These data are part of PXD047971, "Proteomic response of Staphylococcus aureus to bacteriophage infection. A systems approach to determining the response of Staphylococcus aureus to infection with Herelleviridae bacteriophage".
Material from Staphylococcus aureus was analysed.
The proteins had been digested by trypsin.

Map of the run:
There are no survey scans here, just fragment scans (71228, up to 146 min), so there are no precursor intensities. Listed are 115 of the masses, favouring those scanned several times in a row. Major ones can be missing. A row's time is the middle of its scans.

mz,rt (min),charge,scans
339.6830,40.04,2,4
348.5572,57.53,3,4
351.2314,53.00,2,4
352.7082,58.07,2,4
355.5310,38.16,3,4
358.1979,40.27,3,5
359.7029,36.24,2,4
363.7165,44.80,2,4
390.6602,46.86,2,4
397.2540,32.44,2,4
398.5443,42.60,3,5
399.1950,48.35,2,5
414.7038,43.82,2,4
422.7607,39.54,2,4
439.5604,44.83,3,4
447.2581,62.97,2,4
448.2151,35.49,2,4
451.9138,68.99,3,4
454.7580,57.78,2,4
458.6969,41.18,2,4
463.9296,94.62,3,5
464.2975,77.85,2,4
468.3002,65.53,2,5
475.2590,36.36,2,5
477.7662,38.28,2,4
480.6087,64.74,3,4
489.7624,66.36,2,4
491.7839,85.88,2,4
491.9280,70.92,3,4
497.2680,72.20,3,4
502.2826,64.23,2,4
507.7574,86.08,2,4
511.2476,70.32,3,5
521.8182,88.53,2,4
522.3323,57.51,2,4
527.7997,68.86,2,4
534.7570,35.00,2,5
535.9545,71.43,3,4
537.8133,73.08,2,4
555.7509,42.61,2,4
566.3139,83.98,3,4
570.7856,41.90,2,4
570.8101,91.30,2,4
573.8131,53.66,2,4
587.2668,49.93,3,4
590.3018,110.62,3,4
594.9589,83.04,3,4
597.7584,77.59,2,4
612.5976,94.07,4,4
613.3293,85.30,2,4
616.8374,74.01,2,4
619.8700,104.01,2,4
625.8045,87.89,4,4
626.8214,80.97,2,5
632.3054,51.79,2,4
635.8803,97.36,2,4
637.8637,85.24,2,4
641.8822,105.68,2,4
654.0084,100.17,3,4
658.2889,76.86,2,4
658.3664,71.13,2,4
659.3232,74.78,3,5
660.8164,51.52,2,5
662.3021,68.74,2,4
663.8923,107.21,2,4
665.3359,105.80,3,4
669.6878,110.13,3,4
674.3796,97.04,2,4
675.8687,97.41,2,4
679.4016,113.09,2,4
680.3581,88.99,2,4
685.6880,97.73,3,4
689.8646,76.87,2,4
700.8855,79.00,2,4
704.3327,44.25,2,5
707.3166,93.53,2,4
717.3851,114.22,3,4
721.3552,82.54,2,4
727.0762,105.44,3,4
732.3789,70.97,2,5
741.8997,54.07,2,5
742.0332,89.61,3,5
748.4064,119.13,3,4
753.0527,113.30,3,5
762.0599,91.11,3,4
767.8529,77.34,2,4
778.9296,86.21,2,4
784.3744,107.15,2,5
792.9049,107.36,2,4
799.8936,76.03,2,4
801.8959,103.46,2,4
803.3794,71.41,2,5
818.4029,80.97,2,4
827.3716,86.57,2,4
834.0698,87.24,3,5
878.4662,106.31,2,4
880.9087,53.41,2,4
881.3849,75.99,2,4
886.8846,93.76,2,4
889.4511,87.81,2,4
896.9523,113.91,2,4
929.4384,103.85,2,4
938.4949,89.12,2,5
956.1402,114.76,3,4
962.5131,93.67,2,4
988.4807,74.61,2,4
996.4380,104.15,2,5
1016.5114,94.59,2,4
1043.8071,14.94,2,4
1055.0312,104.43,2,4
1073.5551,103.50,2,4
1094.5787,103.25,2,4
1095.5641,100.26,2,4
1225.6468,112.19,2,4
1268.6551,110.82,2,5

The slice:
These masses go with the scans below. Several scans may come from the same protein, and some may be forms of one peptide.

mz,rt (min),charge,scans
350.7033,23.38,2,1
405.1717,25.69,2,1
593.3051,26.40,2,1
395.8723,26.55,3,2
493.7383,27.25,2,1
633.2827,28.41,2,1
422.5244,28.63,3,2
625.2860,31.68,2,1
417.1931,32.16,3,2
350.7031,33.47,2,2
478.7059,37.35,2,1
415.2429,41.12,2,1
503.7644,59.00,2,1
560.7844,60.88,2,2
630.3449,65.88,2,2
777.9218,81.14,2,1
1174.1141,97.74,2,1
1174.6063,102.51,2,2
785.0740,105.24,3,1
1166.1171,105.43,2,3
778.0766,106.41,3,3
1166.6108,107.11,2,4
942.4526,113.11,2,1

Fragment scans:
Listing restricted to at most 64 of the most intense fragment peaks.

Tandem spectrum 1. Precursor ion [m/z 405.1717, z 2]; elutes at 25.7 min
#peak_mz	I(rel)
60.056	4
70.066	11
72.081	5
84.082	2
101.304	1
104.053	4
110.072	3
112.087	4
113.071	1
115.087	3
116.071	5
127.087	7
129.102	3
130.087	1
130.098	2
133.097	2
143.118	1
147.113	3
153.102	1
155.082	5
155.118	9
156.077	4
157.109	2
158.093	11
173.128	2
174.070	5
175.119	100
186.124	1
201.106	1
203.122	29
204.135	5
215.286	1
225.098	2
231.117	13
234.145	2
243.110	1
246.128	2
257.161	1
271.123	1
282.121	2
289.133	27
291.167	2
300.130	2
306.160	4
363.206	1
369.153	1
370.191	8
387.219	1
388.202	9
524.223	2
Likeliest peptide: GPMSHGSH, 70%
From: Large ribosomal subunit protein uL3 (rplC, P60448), if the peptide is right
Annotated peaks: immonium P at 70.066, immonium M at 104.053, immonium H at 110.072, a2 at 127.087, b2 at 155.082, y1 at 156.077, y2-H2O at 225.098, y2 at 243.110, y3-H2O at 282.121, y3 at 300.130, y5 at 524.223

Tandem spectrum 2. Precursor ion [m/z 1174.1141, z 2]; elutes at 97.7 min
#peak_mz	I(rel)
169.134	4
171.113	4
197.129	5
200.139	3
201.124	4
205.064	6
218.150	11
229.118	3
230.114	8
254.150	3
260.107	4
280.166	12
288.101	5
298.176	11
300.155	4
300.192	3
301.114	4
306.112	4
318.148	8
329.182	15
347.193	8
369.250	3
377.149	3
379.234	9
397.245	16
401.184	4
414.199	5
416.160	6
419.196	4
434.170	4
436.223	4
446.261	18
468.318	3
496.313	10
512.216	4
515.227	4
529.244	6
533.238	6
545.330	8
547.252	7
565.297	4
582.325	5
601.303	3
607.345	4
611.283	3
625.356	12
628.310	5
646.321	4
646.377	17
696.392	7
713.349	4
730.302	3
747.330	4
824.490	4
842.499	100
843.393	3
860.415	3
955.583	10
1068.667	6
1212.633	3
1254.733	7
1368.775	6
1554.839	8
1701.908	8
Likeliest peptide: IGM[+15.9949]TQVFGENGELIPVTVVEAK, 99%
From: Large ribosomal subunit protein uL3 (rplC, P60448)
Annotated peaks: int. PV-CO at 169.134, b2 at 171.113, int. PV at 197.129, y2-H2O at 200.139, y2-NH3 at 201.124, int. GM[+15.9949] at 205.064, y2 at 218.150, int. VE at 229.118, int. TQ at 230.114, b3-CH4SO at 254.150, int. PVT-H2O at 280.166, int. GM[+15.9949]T-H2O at 288.101, int. PVT at 298.176, int. GEL at 300.155, int. VTV at 300.192, int. GEN at 301.114, int. GM[+15.9949]T at 306.112, b3 at 318.148, y3-H2O at 329.182, y3 at 347.193, int. M[+15.9949]TQ at 377.149, int. PVTV at 397.245, b4-H2O at 401.184, int. NGEL at 414.199, b4 at 419.196, int. GM[+15.9949]TQ at 434.170, y4 at 446.261, int. PVTVV at 496.313, b5-H2O at 529.244, y5 at 545.330, b5 at 547.252, b6-CH4SO at 582.325, int. PVTVVE at 625.356, b6-H2O at 628.310, b6 at 646.321, y6 at 646.377, y8-H2O at 824.490, y8 at 842.499, y9 at 955.583, y10 at 1068.667, y12 at 1254.733, y13 at 1368.775, y15 at 1554.839, y16 at 1701.908

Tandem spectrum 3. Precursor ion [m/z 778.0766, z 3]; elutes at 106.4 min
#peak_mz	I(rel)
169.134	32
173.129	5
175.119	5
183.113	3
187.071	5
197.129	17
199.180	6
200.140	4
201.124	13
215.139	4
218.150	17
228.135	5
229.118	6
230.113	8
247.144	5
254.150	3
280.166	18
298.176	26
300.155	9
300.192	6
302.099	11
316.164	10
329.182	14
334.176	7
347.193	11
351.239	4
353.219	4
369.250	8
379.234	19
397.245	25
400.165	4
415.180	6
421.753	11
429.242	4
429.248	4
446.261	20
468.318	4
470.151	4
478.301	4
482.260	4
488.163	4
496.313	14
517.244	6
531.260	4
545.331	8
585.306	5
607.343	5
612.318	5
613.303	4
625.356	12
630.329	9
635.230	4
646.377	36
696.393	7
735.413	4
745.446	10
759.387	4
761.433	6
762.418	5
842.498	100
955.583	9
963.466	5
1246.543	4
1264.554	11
Compared with scan 2, this peptide measures about 15.01 Da lighter. The peaks in common include scan 2's y2, y3, y4, y5, y6, y8 and y9.
Likeliest peptide: IGMTQVFGEN[+0.9840]GELIPVTVVEAK, 95%
From: Large ribosomal subunit protein uL3 (rplC, P60448)
Annotated peaks: int. PV-CO at 169.134, int. GE at 187.071, int. PV at 197.129, y2-H2O at 200.140, y2-NH3 at 201.124, y2 at 218.150, int. QV at 228.135, int. VE at 229.118, int. TQ at 230.113, int. VF at 247.144, int. PVT-H2O at 280.166, int. PVT at 298.176, int. GEL at 300.155, int. VTV at 300.192, int. GEN[+0.9840] at 302.099, y3-H2O at 329.182, y3 at 347.193, int. PVTV at 397.245, int. N[+0.9840]GEL at 415.180, y8++ at 421.753, y4 at 446.261, int. PVTVV at 496.313, b5 at 531.260, y5 at 545.331, b6-H2O at 612.318, b6-NH3 at 613.303, int. PVTVVE at 625.356, b6 at 630.329, y6 at 646.377, y7 at 745.446, b7-H2O at 759.387, y8 at 842.498, y9 at 955.583, b9 at 963.466, b12-H2O at 1246.543, b12 at 1264.554

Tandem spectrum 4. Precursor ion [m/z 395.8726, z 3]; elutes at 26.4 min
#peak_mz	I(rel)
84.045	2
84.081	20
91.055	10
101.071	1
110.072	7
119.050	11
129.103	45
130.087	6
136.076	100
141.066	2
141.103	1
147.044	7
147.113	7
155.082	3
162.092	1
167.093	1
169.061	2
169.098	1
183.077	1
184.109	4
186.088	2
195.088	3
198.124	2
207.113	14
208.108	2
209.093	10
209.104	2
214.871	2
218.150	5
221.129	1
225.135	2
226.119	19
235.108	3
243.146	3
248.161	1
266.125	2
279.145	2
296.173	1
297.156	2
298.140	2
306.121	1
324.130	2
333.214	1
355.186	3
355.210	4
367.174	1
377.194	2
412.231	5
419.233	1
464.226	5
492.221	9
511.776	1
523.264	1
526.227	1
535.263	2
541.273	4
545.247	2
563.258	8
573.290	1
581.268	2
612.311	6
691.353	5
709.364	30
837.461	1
Likeliest peptide: YANKPAEGHAK, 99%
From: Large ribosomal subunit protein uL3 (rplC, P60448)
Annotated peaks: immonium E-H2O at 84.045, immonium K-NH3 at 84.081, immonium H at 110.072, y1-H2O at 129.103, y1-NH3 at 130.087, immonium Y at 136.076, int. PA-CO at 141.103, y1 at 147.113, int. GH-CO at 167.093, int. PA at 169.098, int. AN at 186.088, int. GH at 195.088, a2 at 207.113, int. HA at 209.104, y2 at 218.150, b2 at 235.108, int. NK at 243.146, int. GHA at 266.125, int. PAE at 298.140, int. EGH-H2O at 306.121, int. EGH at 324.130, y7++ at 355.186, y3 at 355.210, y4 at 412.231, y8++ at 419.233, int. PAEGH at 492.221, y10++ at 511.776, y5-H2O at 523.264, y5 at 541.273, int. PAEGHA at 563.258, y6 at 612.311, y7-H2O at 691.353, y7 at 709.364, y8 at 837.461

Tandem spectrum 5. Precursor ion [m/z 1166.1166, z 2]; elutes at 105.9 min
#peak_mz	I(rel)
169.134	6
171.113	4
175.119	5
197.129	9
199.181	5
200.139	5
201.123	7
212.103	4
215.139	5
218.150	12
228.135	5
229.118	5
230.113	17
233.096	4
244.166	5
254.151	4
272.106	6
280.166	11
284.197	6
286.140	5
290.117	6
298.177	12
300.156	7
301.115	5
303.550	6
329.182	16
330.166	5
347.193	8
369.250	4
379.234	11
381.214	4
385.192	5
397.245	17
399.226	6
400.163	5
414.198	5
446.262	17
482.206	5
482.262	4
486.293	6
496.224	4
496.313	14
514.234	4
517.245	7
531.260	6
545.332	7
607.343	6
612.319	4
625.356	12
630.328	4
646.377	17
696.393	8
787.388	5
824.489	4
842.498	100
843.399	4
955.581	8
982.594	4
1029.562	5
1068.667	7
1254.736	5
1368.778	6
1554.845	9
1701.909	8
Compared with scan 3, this peptide measures about 0.99 Da lighter. The peaks in common include scan 3's b6, y2, y3, y4, y5, y6, y8 and y9.
Likeliest peptide: IGMTQVFGENGELIPVTVVEAK, 99%
From: Large ribosomal subunit protein uL3 (rplC, P60448)
Annotated peaks: int. PV-CO at 169.134, b2 at 171.113, int. PV at 197.129, y2-H2O at 200.139, y2-NH3 at 201.123, int. TQ-H2O at 212.103, y2 at 218.150, int. QV at 228.135, int. VE at 229.118, int. TQ at 230.113, int. MT at 233.096, int. GMT-H2O at 272.106, int. PVT-H2O at 280.166, int. GMT at 290.117, int. PVT at 298.177, int. GEL at 300.156, int. GEN at 301.115, y3-H2O at 329.182, y3-NH3 at 330.166, y3 at 347.193, b4-H2O at 385.192, int. PVTV at 397.245, int. VVEA at 399.226, int. NGEL at 414.198, y4 at 446.262, int. PVTVV at 496.313, b5-NH3 at 514.234, b5 at 531.260, y5 at 545.332, b6-H2O at 612.319, int. PVTVVE at 625.356, b6 at 630.328, y6 at 646.377, y8-H2O at 824.489, y8 at 842.498, y9 at 955.581, y10 at 1068.667, y12 at 1254.736, y13 at 1368.778, y15 at 1554.845, y16 at 1701.909

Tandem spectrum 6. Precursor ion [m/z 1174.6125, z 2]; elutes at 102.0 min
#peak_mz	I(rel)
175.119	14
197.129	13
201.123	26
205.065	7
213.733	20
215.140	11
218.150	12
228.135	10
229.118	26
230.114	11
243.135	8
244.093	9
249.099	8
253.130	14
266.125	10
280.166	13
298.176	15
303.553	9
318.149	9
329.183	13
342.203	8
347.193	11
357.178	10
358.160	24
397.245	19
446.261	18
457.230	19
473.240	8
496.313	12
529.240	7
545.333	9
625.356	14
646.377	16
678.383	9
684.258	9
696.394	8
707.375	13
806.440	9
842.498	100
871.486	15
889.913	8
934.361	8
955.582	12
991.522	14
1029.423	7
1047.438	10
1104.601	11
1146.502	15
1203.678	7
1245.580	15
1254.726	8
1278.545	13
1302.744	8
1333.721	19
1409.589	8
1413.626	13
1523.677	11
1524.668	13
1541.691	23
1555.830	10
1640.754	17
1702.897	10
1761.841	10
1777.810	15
Compared with scan 2, this peptide measures about 1.00 Da heavier. The peaks in common include that scan's y2, y3, y4, y5, y6, y8, y9 and y12. Shifted by that mass: scan 2's y15 to 1555.830, y16 to 1702.897.
Likeliest peptide: IGM[+15.9949]TQVFGEN[+0.9840]GELIPVTVVEAK, 95%
From: Large ribosomal subunit protein uL3 (rplC, P60448)
Annotated peaks: y2-NH3 at 201.123, y2 at 218.150, int. PVT-H2O at 280.166, int. PVT at 298.176, b3 at 318.149, y3-H2O at 329.183, y3 at 347.193, int. PVTV at 397.245, y4 at 446.261, int. PVTVV at 496.313, b5-H2O at 529.240, y5 at 545.333, int. PVTVVE at 625.356, y6 at 646.377, y8 at 842.498, y9 at 955.582, y12 at 1254.726, y15 at 1555.830, y16 at 1702.897

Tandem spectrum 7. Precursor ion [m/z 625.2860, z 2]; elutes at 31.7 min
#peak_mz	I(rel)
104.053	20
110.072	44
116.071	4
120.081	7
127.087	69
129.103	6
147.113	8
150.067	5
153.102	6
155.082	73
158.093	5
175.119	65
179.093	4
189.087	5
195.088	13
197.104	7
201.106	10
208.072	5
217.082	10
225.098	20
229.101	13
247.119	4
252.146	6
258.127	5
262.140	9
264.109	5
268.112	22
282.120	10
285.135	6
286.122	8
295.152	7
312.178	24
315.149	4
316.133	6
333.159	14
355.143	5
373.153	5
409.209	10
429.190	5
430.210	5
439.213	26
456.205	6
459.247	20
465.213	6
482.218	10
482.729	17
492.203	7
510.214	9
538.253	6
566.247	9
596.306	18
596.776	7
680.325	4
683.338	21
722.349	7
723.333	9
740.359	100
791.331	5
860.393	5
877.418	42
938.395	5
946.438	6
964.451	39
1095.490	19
Likeliest peptide: GPMSHGSHFHR, 99%
From: Large ribosomal subunit protein uL3 (rplC, P60448)
Annotated peaks: immonium M at 104.053, immonium H at 110.072, immonium F at 120.081, a2 at 127.087, b2 at 155.082, y1-NH3 at 158.093, y1 at 175.119, int. HG at 195.088, int. SH-CO at 197.104, int. PM-CO at 201.106, int. SH at 225.098, int. PM at 229.101, a3 at 258.127, int. SHG-H2O at 264.109, b3-H2O at 268.112, int. SHG at 282.120, int. HF at 285.135, b3 at 286.122, y2-NH3 at 295.152, y2 at 312.178, int. PMS at 316.133, b4-H2O at 355.143, b4 at 373.153, int. GSHF at 429.190, y7-H2O++ at 430.210, y7++ at 439.213, y3 at 459.247, a5 at 482.218, y8++ at 482.729, b5-H2O at 492.203, b5 at 510.214, y4 at 596.306, y10++ at 596.776, y5 at 683.338, y6-H2O at 722.349, y6-NH3 at 723.333, y6 at 740.359, b8 at 791.331, y7-NH3 at 860.393, y7 at 877.418, b9 at 938.395, y8-H2O at 946.438, y8 at 964.451, y9 at 1095.490

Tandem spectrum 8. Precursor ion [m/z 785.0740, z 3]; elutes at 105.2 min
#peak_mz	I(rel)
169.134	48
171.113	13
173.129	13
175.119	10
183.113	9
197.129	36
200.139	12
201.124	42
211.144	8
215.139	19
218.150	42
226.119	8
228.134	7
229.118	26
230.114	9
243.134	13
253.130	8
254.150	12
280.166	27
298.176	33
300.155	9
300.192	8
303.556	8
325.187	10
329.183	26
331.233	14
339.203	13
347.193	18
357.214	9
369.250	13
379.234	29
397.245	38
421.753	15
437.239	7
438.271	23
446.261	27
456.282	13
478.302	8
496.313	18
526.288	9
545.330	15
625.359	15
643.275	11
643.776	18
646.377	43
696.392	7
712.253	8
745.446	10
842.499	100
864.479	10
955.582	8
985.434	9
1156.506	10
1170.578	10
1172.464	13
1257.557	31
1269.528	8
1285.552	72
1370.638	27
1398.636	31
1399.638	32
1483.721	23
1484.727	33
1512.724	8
Compared with scan 5, this peptide measures about 21.98 Da heavier. The peaks in common include scan 5's b2, y2, y3, y4, y5, y6, y8 and y9.
Likeliest peptide: IGMTQVFGENGELIPVTVVEAK with a sodium ion in place of a proton (+21.982 Da) (unlocalised), 90%
From: Large ribosomal subunit protein uL3 (rplC, P60448)
Annotated peaks: b2 at 171.113, y2-H2O at 200.139, y2-NH3 at 201.124, y2 at 218.150, int. PVT-H2O at 280.166, int. PVT at 298.176, int. GEL at 300.155, int. VTV at 300.192, y3-H2O at 329.183, y3 at 347.193, int. PVTV at 397.245, y8++ at 421.753, y4 at 446.261, int. PVTVV at 496.313, y5 at 545.330, int. PVTVVE at 625.359, y6 at 646.377, y7 at 745.446, y8 at 842.499, y9 at 955.582, b9 at 985.434, b11 at 1156.506, a12 at 1257.557, b12 at 1285.552, a13 at 1370.638, b13 at 1398.636, b13 isotope at 1399.638

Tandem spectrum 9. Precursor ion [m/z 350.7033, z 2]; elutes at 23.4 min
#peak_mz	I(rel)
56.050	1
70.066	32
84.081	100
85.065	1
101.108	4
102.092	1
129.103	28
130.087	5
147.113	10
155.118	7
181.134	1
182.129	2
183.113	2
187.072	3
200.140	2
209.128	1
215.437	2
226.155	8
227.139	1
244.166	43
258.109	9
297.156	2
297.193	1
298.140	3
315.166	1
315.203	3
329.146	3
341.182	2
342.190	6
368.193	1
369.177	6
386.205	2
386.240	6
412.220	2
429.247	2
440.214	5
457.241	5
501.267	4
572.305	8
Likeliest peptide: KADAAPK, 99%
From: Large ribosomal subunit protein uL3 (rplC, P60448)
Annotated peaks: immonium P at 70.066, immonium K-NH3 at 84.081, a1 at 101.108, y1-H2O at 129.103, y1-NH3 at 130.087, y1 at 147.113, b2-H2O at 182.129, b2-NH3 at 183.113, int. AD at 187.072, b2 at 200.140, y2-H2O at 226.155, y2-NH3 at 227.139, y2 at 244.166, int. ADA at 258.109, b3-H2O at 297.156, y3-H2O at 297.193, b3-NH3 at 298.140, b3 at 315.166, y3 at 315.203, int. ADAA at 329.146, prec-NH3++ at 342.190, b4-H2O at 368.193, b4-NH3 at 369.177, b4 at 386.205, y4 at 386.240, a5 at 429.247, b5-NH3 at 440.214, b5 at 457.241, y5 at 501.267, y6 at 572.305

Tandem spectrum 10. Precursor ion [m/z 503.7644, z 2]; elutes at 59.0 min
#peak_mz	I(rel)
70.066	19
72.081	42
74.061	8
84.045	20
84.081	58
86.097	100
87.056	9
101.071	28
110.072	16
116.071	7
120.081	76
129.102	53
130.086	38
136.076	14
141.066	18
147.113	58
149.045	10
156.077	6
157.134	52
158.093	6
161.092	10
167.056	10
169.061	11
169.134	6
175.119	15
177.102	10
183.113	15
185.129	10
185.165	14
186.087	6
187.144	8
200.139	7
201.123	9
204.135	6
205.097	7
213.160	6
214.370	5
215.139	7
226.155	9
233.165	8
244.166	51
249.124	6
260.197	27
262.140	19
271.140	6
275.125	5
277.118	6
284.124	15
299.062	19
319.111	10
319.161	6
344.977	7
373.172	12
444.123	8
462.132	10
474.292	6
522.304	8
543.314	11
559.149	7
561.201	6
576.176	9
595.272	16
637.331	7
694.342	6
Likeliest peptide: AIQVGFEDK, 98%
From: Large ribosomal subunit protein uL3 (rplC, P60448)
Annotated peaks: immonium V at 72.081, immonium E-H2O at 84.045, immonium K-NH3 at 84.081, immonium L/I at 86.097, immonium Q at 101.071, immonium F at 120.081, y1-H2O at 129.102, y1-NH3 at 130.086, y1 at 147.113, a2 at 157.134, b2 at 185.129, y2 at 262.140, y3-H2O at 373.172, y5 at 595.272, y6 at 694.342

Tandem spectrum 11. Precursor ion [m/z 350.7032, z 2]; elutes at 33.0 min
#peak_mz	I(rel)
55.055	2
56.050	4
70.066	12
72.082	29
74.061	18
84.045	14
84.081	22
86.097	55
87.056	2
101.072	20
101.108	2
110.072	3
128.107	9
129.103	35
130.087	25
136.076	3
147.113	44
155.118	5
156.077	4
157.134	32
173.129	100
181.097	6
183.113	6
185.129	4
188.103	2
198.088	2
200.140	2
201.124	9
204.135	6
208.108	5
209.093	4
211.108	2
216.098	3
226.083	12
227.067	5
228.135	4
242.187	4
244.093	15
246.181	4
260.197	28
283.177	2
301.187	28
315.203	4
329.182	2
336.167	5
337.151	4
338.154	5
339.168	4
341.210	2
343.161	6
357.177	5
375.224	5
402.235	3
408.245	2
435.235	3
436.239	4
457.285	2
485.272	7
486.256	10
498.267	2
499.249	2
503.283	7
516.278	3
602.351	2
Same precursor as scan 9, but 10 min later. The peaks in common include scan 9's b2, y1 and y3.
Likeliest peptide: KADAAPK, 55%
From: Large ribosomal subunit protein uL3 (rplC, P60448), if the peptide is right
Annotated peaks: immonium P at 70.066, immonium K-NH3 at 84.081, a1 at 101.108, y1-H2O at 129.103, y1-NH3 at 130.087, y1 at 147.113, b2-NH3 at 183.113, b2 at 200.140, y3 at 315.203

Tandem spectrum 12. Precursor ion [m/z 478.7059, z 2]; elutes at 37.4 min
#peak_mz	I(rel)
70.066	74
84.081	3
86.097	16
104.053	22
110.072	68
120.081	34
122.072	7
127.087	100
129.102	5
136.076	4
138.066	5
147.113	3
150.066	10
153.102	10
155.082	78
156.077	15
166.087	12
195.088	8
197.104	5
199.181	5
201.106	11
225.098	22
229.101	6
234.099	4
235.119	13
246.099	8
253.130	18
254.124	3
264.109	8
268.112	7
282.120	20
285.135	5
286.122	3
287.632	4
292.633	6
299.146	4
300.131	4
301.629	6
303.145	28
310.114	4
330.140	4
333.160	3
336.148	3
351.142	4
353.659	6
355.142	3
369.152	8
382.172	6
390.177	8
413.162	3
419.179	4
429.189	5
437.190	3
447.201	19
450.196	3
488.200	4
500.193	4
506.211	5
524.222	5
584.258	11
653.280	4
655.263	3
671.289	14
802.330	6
Relative to scan 7, this peptide measures about 293.16 Da lighter. The peaks in common include that scan's b2 and b3. Shifted by that mass: scan 7's y3 to 166.087 (y1 here), y4 to 303.145 (y2 here), y5 to 390.177 (y3 here), y6 to 447.201 (y4 here), y7 to 584.258 (y5 here).
Likeliest peptide: GPMSHGSHF, 99%
From: Large ribosomal subunit protein uL3 (rplC, P60448)
Annotated peaks: immonium P at 70.066, immonium M at 104.053, immonium H at 110.072, immonium F at 120.081, a2 at 127.087, b2 at 155.082, y1 at 166.087, int. HG at 195.088, int. SH-CO at 197.104, int. PM-CO at 201.106, int. SH at 225.098, int. PM at 229.101, int. SHG-H2O at 264.109, b3-H2O at 268.112, int. SHG at 282.120, y2-H2O at 285.135, b3 at 286.122, y5++ at 292.633, y2 at 303.145, y6++ at 336.148, b4-H2O at 355.142, int. SHGS at 369.152, y3 at 390.177, int. MSHG at 413.162, int. HGSH at 419.179, y4-H2O at 429.189, y4 at 447.201, y8++ at 450.196, y5 at 584.258, y6-H2O at 653.280, y6 at 671.289, y7 at 802.330

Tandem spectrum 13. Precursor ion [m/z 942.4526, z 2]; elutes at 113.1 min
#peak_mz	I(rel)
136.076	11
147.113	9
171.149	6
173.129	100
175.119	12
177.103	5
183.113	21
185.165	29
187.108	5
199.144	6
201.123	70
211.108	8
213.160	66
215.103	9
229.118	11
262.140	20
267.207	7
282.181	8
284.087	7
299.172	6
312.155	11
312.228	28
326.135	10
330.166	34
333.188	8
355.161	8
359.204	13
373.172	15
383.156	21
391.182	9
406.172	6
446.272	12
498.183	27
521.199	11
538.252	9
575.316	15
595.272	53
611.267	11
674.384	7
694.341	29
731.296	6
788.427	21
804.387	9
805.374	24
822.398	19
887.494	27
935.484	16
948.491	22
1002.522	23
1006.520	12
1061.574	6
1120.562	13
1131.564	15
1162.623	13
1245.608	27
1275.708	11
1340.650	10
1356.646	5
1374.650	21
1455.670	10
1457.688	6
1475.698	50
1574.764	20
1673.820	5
Compared with scan 10, this peptide measures about 877.38 Da heavier. Shared peaks include that scan's y1, y2, y5 and y6.
Likeliest peptide: TVEVDGYNAIQVGFEDK, 99%
From: Large ribosomal subunit protein uL3 (rplC, P60448)
Annotated peaks: immonium Y at 136.076, y1 at 147.113, a2 at 173.129, b2-H2O at 183.113, int. VD-CO at 187.108, b2 at 201.123, int. VE-H2O at 211.108, int. VD at 215.103, int. VE at 229.118, y2 at 262.140, int. NAI at 299.172, b3-H2O at 312.155, b3 at 330.166, y3-H2O at 373.172, y3 at 391.182, int. GYNA at 406.172, y4 at 538.252, y5 at 595.272, y6 at 694.341, y7-H2O at 804.387, y7-NH3 at 805.374, y7 at 822.398, y8 at 935.484, y9 at 1006.520, y10 at 1120.562, y12 at 1340.650, y13 at 1455.670

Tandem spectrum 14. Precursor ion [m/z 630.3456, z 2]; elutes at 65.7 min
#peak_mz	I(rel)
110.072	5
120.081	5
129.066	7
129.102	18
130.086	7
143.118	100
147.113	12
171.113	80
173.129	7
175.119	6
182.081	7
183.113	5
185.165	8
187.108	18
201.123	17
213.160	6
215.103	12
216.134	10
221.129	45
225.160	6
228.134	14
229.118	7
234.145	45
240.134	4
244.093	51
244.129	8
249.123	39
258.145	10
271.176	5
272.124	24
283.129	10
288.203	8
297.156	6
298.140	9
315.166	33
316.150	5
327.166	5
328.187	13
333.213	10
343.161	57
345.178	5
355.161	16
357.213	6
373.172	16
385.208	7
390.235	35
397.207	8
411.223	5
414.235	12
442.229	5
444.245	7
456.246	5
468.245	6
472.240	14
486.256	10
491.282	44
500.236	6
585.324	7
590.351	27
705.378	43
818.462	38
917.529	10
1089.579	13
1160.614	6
Likeliest peptide: VAGDVIDVTGVSK, 99%
From: Large ribosomal subunit protein uL3 (rplC, P60448)
Annotated peaks: int. AG at 129.066, y1-H2O at 129.102, y1-NH3 at 130.086, a2 at 143.118, y1 at 147.113, b2 at 171.113, int. VT-CO at 173.129, int. VT-H2O at 183.113, int. VI-CO at 185.165, int. VS at 187.108, int. VT at 201.123, int. VI at 213.160, int. DV at 215.103, y2-H2O at 216.134, b3 at 228.134, int. ID at 229.118, y2 at 234.145, int. VTG-H2O at 240.134, int. AGD at 244.093, int. GVS at 244.129, int. VTG at 258.145, int. GDV at 272.124, int. DVT-H2O at 298.140, a4 at 315.166, int. DVT at 316.150, int. DVI at 328.187, y3 at 333.213, b4 at 343.161, int. TGVS at 345.178, int. VTGV at 357.213, int. DVTG at 373.172, int. GDVI at 385.208, y4 at 390.235, a5 at 414.235, b5 at 442.229, y5 at 491.282, y6 at 590.351, y7 at 705.378, y8 at 818.462, y9 at 917.529, y11 at 1089.579, y12 at 1160.614

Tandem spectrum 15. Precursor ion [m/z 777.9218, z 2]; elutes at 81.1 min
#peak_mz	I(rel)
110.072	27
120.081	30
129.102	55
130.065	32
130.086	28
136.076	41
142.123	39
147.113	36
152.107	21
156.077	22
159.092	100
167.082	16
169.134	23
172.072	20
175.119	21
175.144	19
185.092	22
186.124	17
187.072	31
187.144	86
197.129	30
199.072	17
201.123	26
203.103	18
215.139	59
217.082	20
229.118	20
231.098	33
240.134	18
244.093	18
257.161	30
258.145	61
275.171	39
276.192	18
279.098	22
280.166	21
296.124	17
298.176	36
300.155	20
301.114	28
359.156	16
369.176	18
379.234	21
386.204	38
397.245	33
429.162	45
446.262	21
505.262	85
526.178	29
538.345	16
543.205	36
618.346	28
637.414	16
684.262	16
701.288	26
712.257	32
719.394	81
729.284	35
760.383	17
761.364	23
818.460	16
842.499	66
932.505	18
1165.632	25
Likeliest peptide: GENGELIPVTVVEAK, 75%
From: Large ribosomal subunit protein uL3 (rplC, P60448), if the peptide is right
Annotated peaks: y1-H2O at 129.102, y1-NH3 at 130.086, y1 at 147.113, b2 at 187.072, y2-NH3 at 201.123, b3 at 301.114, y4 at 446.262, y8 at 842.499

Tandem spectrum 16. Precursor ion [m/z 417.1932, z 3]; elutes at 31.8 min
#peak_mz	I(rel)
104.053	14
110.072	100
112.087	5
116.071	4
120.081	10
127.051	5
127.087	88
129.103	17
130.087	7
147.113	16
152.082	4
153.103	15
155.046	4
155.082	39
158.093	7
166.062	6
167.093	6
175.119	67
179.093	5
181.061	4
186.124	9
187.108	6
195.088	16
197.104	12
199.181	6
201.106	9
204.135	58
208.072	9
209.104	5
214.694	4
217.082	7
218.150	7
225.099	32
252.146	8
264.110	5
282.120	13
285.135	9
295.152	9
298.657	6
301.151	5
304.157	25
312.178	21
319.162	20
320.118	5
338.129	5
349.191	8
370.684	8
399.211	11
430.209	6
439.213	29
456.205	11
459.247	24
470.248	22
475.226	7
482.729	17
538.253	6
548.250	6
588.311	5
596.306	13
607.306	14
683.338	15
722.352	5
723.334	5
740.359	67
The same neutral mass as scan 7, in a different charge state and at about the same time. Shared peaks include scan 7's y1, y2, y3, y4, y5, y6, y7++ and y8++.
Likeliest peptide: GPMSHGSHFHR, 99%
From: Large ribosomal subunit protein uL3 (rplC, P60448)
Annotated peaks: immonium M at 104.053, immonium H at 110.072, immonium R-NH3 at 112.087, immonium F at 120.081, a2 at 127.087, b2 at 155.082, y1-NH3 at 158.093, int. HG-CO at 167.093, y1 at 175.119, int. HG at 195.088, int. SH-CO at 197.104, int. SH at 225.099, int. SHG-H2O at 264.110, int. SHG at 282.120, int. HF at 285.135, y2-NH3 at 295.152, y4++ at 298.657, y2 at 312.178, y6++ at 370.684, y7-H2O++ at 430.209, y7++ at 439.213, y3 at 459.247, y8++ at 482.729, y9++ at 548.250, y4 at 596.306, y5 at 683.338, y6-H2O at 722.352, y6-NH3 at 723.334, y6 at 740.359

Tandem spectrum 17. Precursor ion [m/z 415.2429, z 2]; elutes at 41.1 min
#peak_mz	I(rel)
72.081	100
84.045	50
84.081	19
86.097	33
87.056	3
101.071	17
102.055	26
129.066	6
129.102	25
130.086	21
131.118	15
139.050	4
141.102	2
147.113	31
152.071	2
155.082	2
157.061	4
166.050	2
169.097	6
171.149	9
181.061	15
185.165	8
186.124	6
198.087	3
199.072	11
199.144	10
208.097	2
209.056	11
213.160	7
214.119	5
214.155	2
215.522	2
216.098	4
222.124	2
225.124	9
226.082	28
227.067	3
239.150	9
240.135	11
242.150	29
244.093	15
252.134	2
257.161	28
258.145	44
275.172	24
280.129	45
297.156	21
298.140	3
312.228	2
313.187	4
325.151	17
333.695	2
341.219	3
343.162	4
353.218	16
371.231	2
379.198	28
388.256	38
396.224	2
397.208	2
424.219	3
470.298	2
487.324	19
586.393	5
Likeliest peptide: ENVVLQK, 99%
From: Large ribosomal subunit protein uL3 (rplC, P60448)
Annotated peaks: immonium V at 72.081, immonium E-H2O at 84.045, immonium K-NH3 at 84.081, immonium L/I at 86.097, immonium N at 87.056, immonium Q at 101.071, a1 at 102.055, y1-H2O at 129.102, y1-NH3 at 130.086, y1 at 147.113, int. VV-CO at 171.149, int. VL-CO at 185.165, int. NV-CO at 186.124, int. VV at 199.144, int. VL at 213.160, int. NV at 214.119, int. LQ-CO at 214.155, a2 at 216.098, b2-H2O at 226.082, b2-NH3 at 227.067, int. LQ at 242.150, b2 at 244.093, y2-H2O at 257.161, y2-NH3 at 258.145, y2 at 275.172, int. VVL at 312.228, int. NVV at 313.187, b3-H2O at 325.151, int. VLQ at 341.219, b3 at 343.162, y3-NH3 at 371.231, y3 at 388.256, b4-H2O at 424.219, y4-NH3 at 470.298, y4 at 487.324, y5 at 586.393

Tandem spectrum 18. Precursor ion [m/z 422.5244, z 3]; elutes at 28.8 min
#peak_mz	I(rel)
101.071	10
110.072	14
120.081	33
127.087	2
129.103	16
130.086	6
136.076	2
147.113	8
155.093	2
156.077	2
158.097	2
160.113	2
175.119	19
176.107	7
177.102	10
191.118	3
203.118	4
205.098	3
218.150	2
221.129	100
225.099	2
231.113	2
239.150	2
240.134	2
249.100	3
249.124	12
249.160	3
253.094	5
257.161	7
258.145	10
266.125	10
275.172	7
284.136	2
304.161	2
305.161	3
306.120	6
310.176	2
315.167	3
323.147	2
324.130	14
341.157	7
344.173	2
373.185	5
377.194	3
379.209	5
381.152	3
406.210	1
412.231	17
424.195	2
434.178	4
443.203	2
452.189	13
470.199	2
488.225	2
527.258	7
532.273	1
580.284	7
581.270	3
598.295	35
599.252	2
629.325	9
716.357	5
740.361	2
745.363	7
Likeliest peptide: GPM[+15.9949]SHGSHFHR, 60%
From: Large ribosomal subunit protein uL3 (rplC, P60448), if the peptide is right
Annotated peaks: immonium H at 110.072, immonium F at 120.081, a2 at 127.087, y1 at 175.119, y6 at 740.361

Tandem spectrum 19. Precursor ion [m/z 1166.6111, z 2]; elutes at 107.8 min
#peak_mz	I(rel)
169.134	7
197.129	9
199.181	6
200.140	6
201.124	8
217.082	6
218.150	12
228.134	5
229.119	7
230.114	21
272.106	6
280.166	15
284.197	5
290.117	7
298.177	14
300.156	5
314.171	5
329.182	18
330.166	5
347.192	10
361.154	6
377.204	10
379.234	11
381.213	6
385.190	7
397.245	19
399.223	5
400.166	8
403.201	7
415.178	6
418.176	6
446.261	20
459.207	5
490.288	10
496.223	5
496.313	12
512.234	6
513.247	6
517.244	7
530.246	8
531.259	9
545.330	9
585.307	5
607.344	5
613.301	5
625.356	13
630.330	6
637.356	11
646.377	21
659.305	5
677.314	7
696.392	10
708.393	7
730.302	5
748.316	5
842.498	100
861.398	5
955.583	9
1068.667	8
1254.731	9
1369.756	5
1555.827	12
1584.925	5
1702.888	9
The same neutral mass as scan 3, at another charge. Shared peaks include scan 3's b6, y2, y3, y4, y5, y6, y8 and y9.
Likeliest peptide: IGMTQVFGEN[+0.9840]GELIPVTVVEAK, 99%
From: Large ribosomal subunit protein uL3 (rplC, P60448)
Annotated peaks: int. PV-CO at 169.134, int. PV at 197.129, y2-H2O at 200.140, y2-NH3 at 201.124, y2 at 218.150, int. QV at 228.134, int. VE at 229.119, int. TQ at 230.114, int. GMT-H2O at 272.106, int. PVT-H2O at 280.166, int. GMT at 290.117, int. PVT at 298.177, int. GEL at 300.156, y3-H2O at 329.182, y3-NH3 at 330.166, y3 at 347.192, int. MTQ at 361.154, b4-H2O at 385.190, int. PVTV at 397.245, int. VVEA at 399.223, b4 at 403.201, int. GMTQ at 418.176, y4 at 446.261, int. PVTVV at 496.313, b5-H2O at 513.247, b5 at 531.259, y5 at 545.330, b6-NH3 at 613.301, int. PVTVVE at 625.356, b6 at 630.330, y6 at 646.377, y8 at 842.498, y9 at 955.583, y10 at 1068.667, y12 at 1254.731, y13 at 1369.756, y15 at 1555.827, y16 at 1702.888

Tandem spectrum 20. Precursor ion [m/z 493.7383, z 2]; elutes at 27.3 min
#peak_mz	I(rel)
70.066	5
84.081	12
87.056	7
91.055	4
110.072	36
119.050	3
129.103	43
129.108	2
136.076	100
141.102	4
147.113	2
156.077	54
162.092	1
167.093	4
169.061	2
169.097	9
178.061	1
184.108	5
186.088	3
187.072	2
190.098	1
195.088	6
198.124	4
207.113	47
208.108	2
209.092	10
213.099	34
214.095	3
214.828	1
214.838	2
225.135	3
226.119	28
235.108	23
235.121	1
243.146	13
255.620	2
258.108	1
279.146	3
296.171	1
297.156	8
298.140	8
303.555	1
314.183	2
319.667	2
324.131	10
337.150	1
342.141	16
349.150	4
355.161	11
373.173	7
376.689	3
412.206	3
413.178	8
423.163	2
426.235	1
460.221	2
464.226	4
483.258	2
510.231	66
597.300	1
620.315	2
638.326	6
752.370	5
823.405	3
Compared with scan 4, the neutral mass is about 199.13 Da lighter. Shared peaks include that scan's b2. Shifted by that mass: that scan's y3 to 156.077 (y1 here), y4 to 213.099 (y2 here), y5 to 342.141 (y3 here), y6 to 413.178 (y4 here), y7 to 510.231 (y5 here).
Likeliest peptide: YANKPAEGH, 99%
From: Large ribosomal subunit protein uL3 (rplC, P60448)
Annotated peaks: immonium P at 70.066, immonium K-NH3 at 84.081, immonium N at 87.056, immonium H at 110.072, immonium Y at 136.076, int. PA-CO at 141.102, y1 at 156.077, int. EG-H2O at 169.061, int. PA at 169.097, int. AN at 186.088, int. EG at 187.072, y2-H2O at 195.088, a2 at 207.113, y2 at 213.099, b2 at 235.108, int. NK at 243.146, y5++ at 255.620, int. AEG at 258.108, int. PAE at 298.140, int. ANK at 314.183, y6++ at 319.667, y3-H2O at 324.131, y3 at 342.141, b3 at 349.150, int. PAEG at 355.161, y7++ at 376.689, y8++ at 412.206, y4 at 413.178, int. KPAE at 426.235, b4-NH3 at 460.221, y5 at 510.231, y6-H2O at 620.315, y6 at 638.326, y7 at 752.370, y8 at 823.405

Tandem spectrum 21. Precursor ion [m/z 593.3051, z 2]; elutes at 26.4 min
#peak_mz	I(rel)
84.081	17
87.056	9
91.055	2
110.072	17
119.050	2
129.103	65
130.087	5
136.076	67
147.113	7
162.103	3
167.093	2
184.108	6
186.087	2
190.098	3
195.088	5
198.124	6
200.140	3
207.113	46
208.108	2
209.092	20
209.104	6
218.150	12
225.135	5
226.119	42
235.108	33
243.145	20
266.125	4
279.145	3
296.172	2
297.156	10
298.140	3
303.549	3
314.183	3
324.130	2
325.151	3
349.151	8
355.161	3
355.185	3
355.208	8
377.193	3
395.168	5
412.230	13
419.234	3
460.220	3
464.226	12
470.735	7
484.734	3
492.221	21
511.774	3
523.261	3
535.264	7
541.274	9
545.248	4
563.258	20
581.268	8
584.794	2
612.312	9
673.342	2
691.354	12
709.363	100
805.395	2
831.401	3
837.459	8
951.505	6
The same neutral mass as scan 4, in a different charge state and at about the same time. Recurring here: scan 4's y4, y5, y6, y7, y7++, y8, y8++ and y10++.
Likeliest peptide: YANKPAEGHAK, 99%
From: Large ribosomal subunit protein uL3 (rplC, P60448)
Annotated peaks: immonium K-NH3 at 84.081, immonium N at 87.056, immonium H at 110.072, y1-H2O at 129.103, y1-NH3 at 130.087, immonium Y at 136.076, y1 at 147.113, int. GH-CO at 167.093, int. AN at 186.087, int. GH at 195.088, y2-H2O at 200.140, a2 at 207.113, int. HA at 209.104, y2 at 218.150, b2 at 235.108, int. NK at 243.145, int. GHA at 266.125, int. PAE at 298.140, int. ANK at 314.183, int. EGH at 324.130, b3 at 349.151, int. PAEG at 355.161, y7++ at 355.185, y3 at 355.208, int. AEGH at 395.168, y4 at 412.230, y8++ at 419.234, b4-NH3 at 460.220, b9++ at 484.734, int. PAEGH at 492.221, y10++ at 511.774, y5-H2O at 523.261, y5 at 541.274, int. PAEGHA at 563.258, prec-NH3++ at 584.794, y6 at 612.312, y7-H2O at 691.354, y7 at 709.363, b8 at 831.401, y8 at 837.459, y9 at 951.505

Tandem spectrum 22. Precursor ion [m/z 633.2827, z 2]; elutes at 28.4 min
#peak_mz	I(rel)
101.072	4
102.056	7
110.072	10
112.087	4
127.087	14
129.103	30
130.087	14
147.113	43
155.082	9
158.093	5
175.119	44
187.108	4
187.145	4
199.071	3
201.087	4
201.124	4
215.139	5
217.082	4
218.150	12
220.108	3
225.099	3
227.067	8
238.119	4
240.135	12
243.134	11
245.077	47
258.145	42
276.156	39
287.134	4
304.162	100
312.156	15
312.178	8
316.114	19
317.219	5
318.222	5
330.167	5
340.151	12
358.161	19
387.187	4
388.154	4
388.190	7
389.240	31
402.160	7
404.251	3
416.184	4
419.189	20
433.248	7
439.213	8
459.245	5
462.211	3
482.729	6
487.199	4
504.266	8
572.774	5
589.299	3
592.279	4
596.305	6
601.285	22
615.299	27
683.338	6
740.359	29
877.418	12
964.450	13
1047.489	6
Against scan 16, the neutral mass is about 15.99 Da heavier. Shared peaks include scan 16's y1, y2, y3, y4, y5, y6, y7++ and y8++.
Likeliest peptide: GPM[+15.9949]SHGSHFHR, 99%
From: Large ribosomal subunit protein uL3 (rplC, P60448)
Annotated peaks: immonium H at 110.072, immonium R-NH3 at 112.087, a2 at 127.087, b2 at 155.082, y1-NH3 at 158.093, y1 at 175.119, b3-CH4SO at 238.119, y2 at 312.178, y7++ at 439.213, y3 at 459.245, b5-CH4SO at 462.211, y8++ at 482.729, y4 at 596.305, prec-CH4SO++ at 601.285, y5 at 683.338, y6 at 740.359, y7 at 877.418, y8 at 964.450, y9-CH4SO at 1047.489

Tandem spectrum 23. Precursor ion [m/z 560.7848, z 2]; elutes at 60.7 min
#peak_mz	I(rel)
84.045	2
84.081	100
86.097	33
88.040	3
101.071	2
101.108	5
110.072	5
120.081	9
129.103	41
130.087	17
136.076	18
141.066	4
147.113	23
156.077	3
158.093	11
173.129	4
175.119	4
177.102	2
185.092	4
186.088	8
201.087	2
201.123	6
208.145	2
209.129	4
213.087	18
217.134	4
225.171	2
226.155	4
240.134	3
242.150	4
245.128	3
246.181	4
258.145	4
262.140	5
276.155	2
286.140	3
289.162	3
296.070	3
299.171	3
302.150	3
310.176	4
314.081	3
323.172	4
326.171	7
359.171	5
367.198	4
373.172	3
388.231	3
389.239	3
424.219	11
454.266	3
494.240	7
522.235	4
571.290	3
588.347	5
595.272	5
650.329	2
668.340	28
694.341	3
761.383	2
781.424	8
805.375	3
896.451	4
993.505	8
Against scan 10, the neutral mass is about 114.04 Da heavier. Shared peaks include scan 10's y1, y2, y5 and y6. Shifted by that mass: that scan's b2 to 299.171 (b3 here).
Likeliest peptide: NAIQVGFEDK, 99%
From: Large ribosomal subunit protein uL3 (rplC, P60448)
Annotated peaks: immonium E-H2O at 84.045, immonium K-NH3 at 84.081, immonium L/I at 86.097, immonium D at 88.040, immonium Q at 101.071, immonium K at 101.108, immonium F at 120.081, y1-H2O at 129.103, y1-NH3 at 130.087, y1 at 147.113, a2 at 158.093, b2 at 186.088, y2 at 262.140, b3 at 299.171, y3-H2O at 373.172, y5 at 595.272, y6 at 694.341, y7-NH3 at 805.375

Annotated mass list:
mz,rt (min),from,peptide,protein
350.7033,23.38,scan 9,KADAAPK,rplC
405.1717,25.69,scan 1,GPMSHGSH (uncertain),"rplC, if the peptide is right"
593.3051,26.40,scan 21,YANKPAEGHAK,rplC
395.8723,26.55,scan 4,YANKPAEGHAK,rplC
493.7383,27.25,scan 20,YANKPAEGH,rplC
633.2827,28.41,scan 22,GPM[+15.9949]SHGSHFHR,rplC
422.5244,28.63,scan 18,GPM[+15.9949]SHGSHFHR (uncertain),"rplC, if the peptide is right"
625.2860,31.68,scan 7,GPMSHGSHFHR,rplC
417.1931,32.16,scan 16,GPMSHGSHFHR,rplC
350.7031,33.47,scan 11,KADAAPK (uncertain),"rplC, if the peptide is right"
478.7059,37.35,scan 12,GPMSHGSHF,rplC
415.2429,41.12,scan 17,ENVVLQK,rplC
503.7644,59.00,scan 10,AIQVGFEDK,rplC
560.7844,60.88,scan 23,NAIQVGFEDK,rplC
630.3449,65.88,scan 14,VAGDVIDVTGVSK,rplC
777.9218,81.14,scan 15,GENGELIPVTVVEAK (uncertain),"rplC, if the peptide is right"
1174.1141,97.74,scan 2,IGM[+15.9949]TQVFGENGELIPVTVVEAK,rplC
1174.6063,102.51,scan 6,IGM[+15.9949]TQVFGEN[+0.9840]GELIPVTVVEAK,rplC
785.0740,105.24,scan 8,IGMTQVFGENGELIPVTVVEAK with a sodium ion in place of a proton (+21.982 Da); the site is not settled,rplC
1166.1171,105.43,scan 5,IGMTQVFGENGELIPVTVVEAK,rplC
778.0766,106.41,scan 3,IGMTQVFGEN[+0.9840]GELIPVTVVEAK,rplC
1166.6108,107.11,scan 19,IGMTQVFGEN[+0.9840]GELIPVTVVEAK,rplC
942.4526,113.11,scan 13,TVEVDGYNAIQVGFEDK,rplC

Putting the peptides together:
- Scans 2, 3, 4, 5, 6, 7, 8, 9, 10, 12, 13, 14, 16, 17, 19, 20, 21, 22 and 23: 11 peptides of Large ribosomal subunit protein uL3 (rplC, P60448). These scans cover residues 10-38, 40-56, 68-85, 111-123 and 139-149 of its 220 residues. Scans 1, 11, 15 and 18 may belong here too.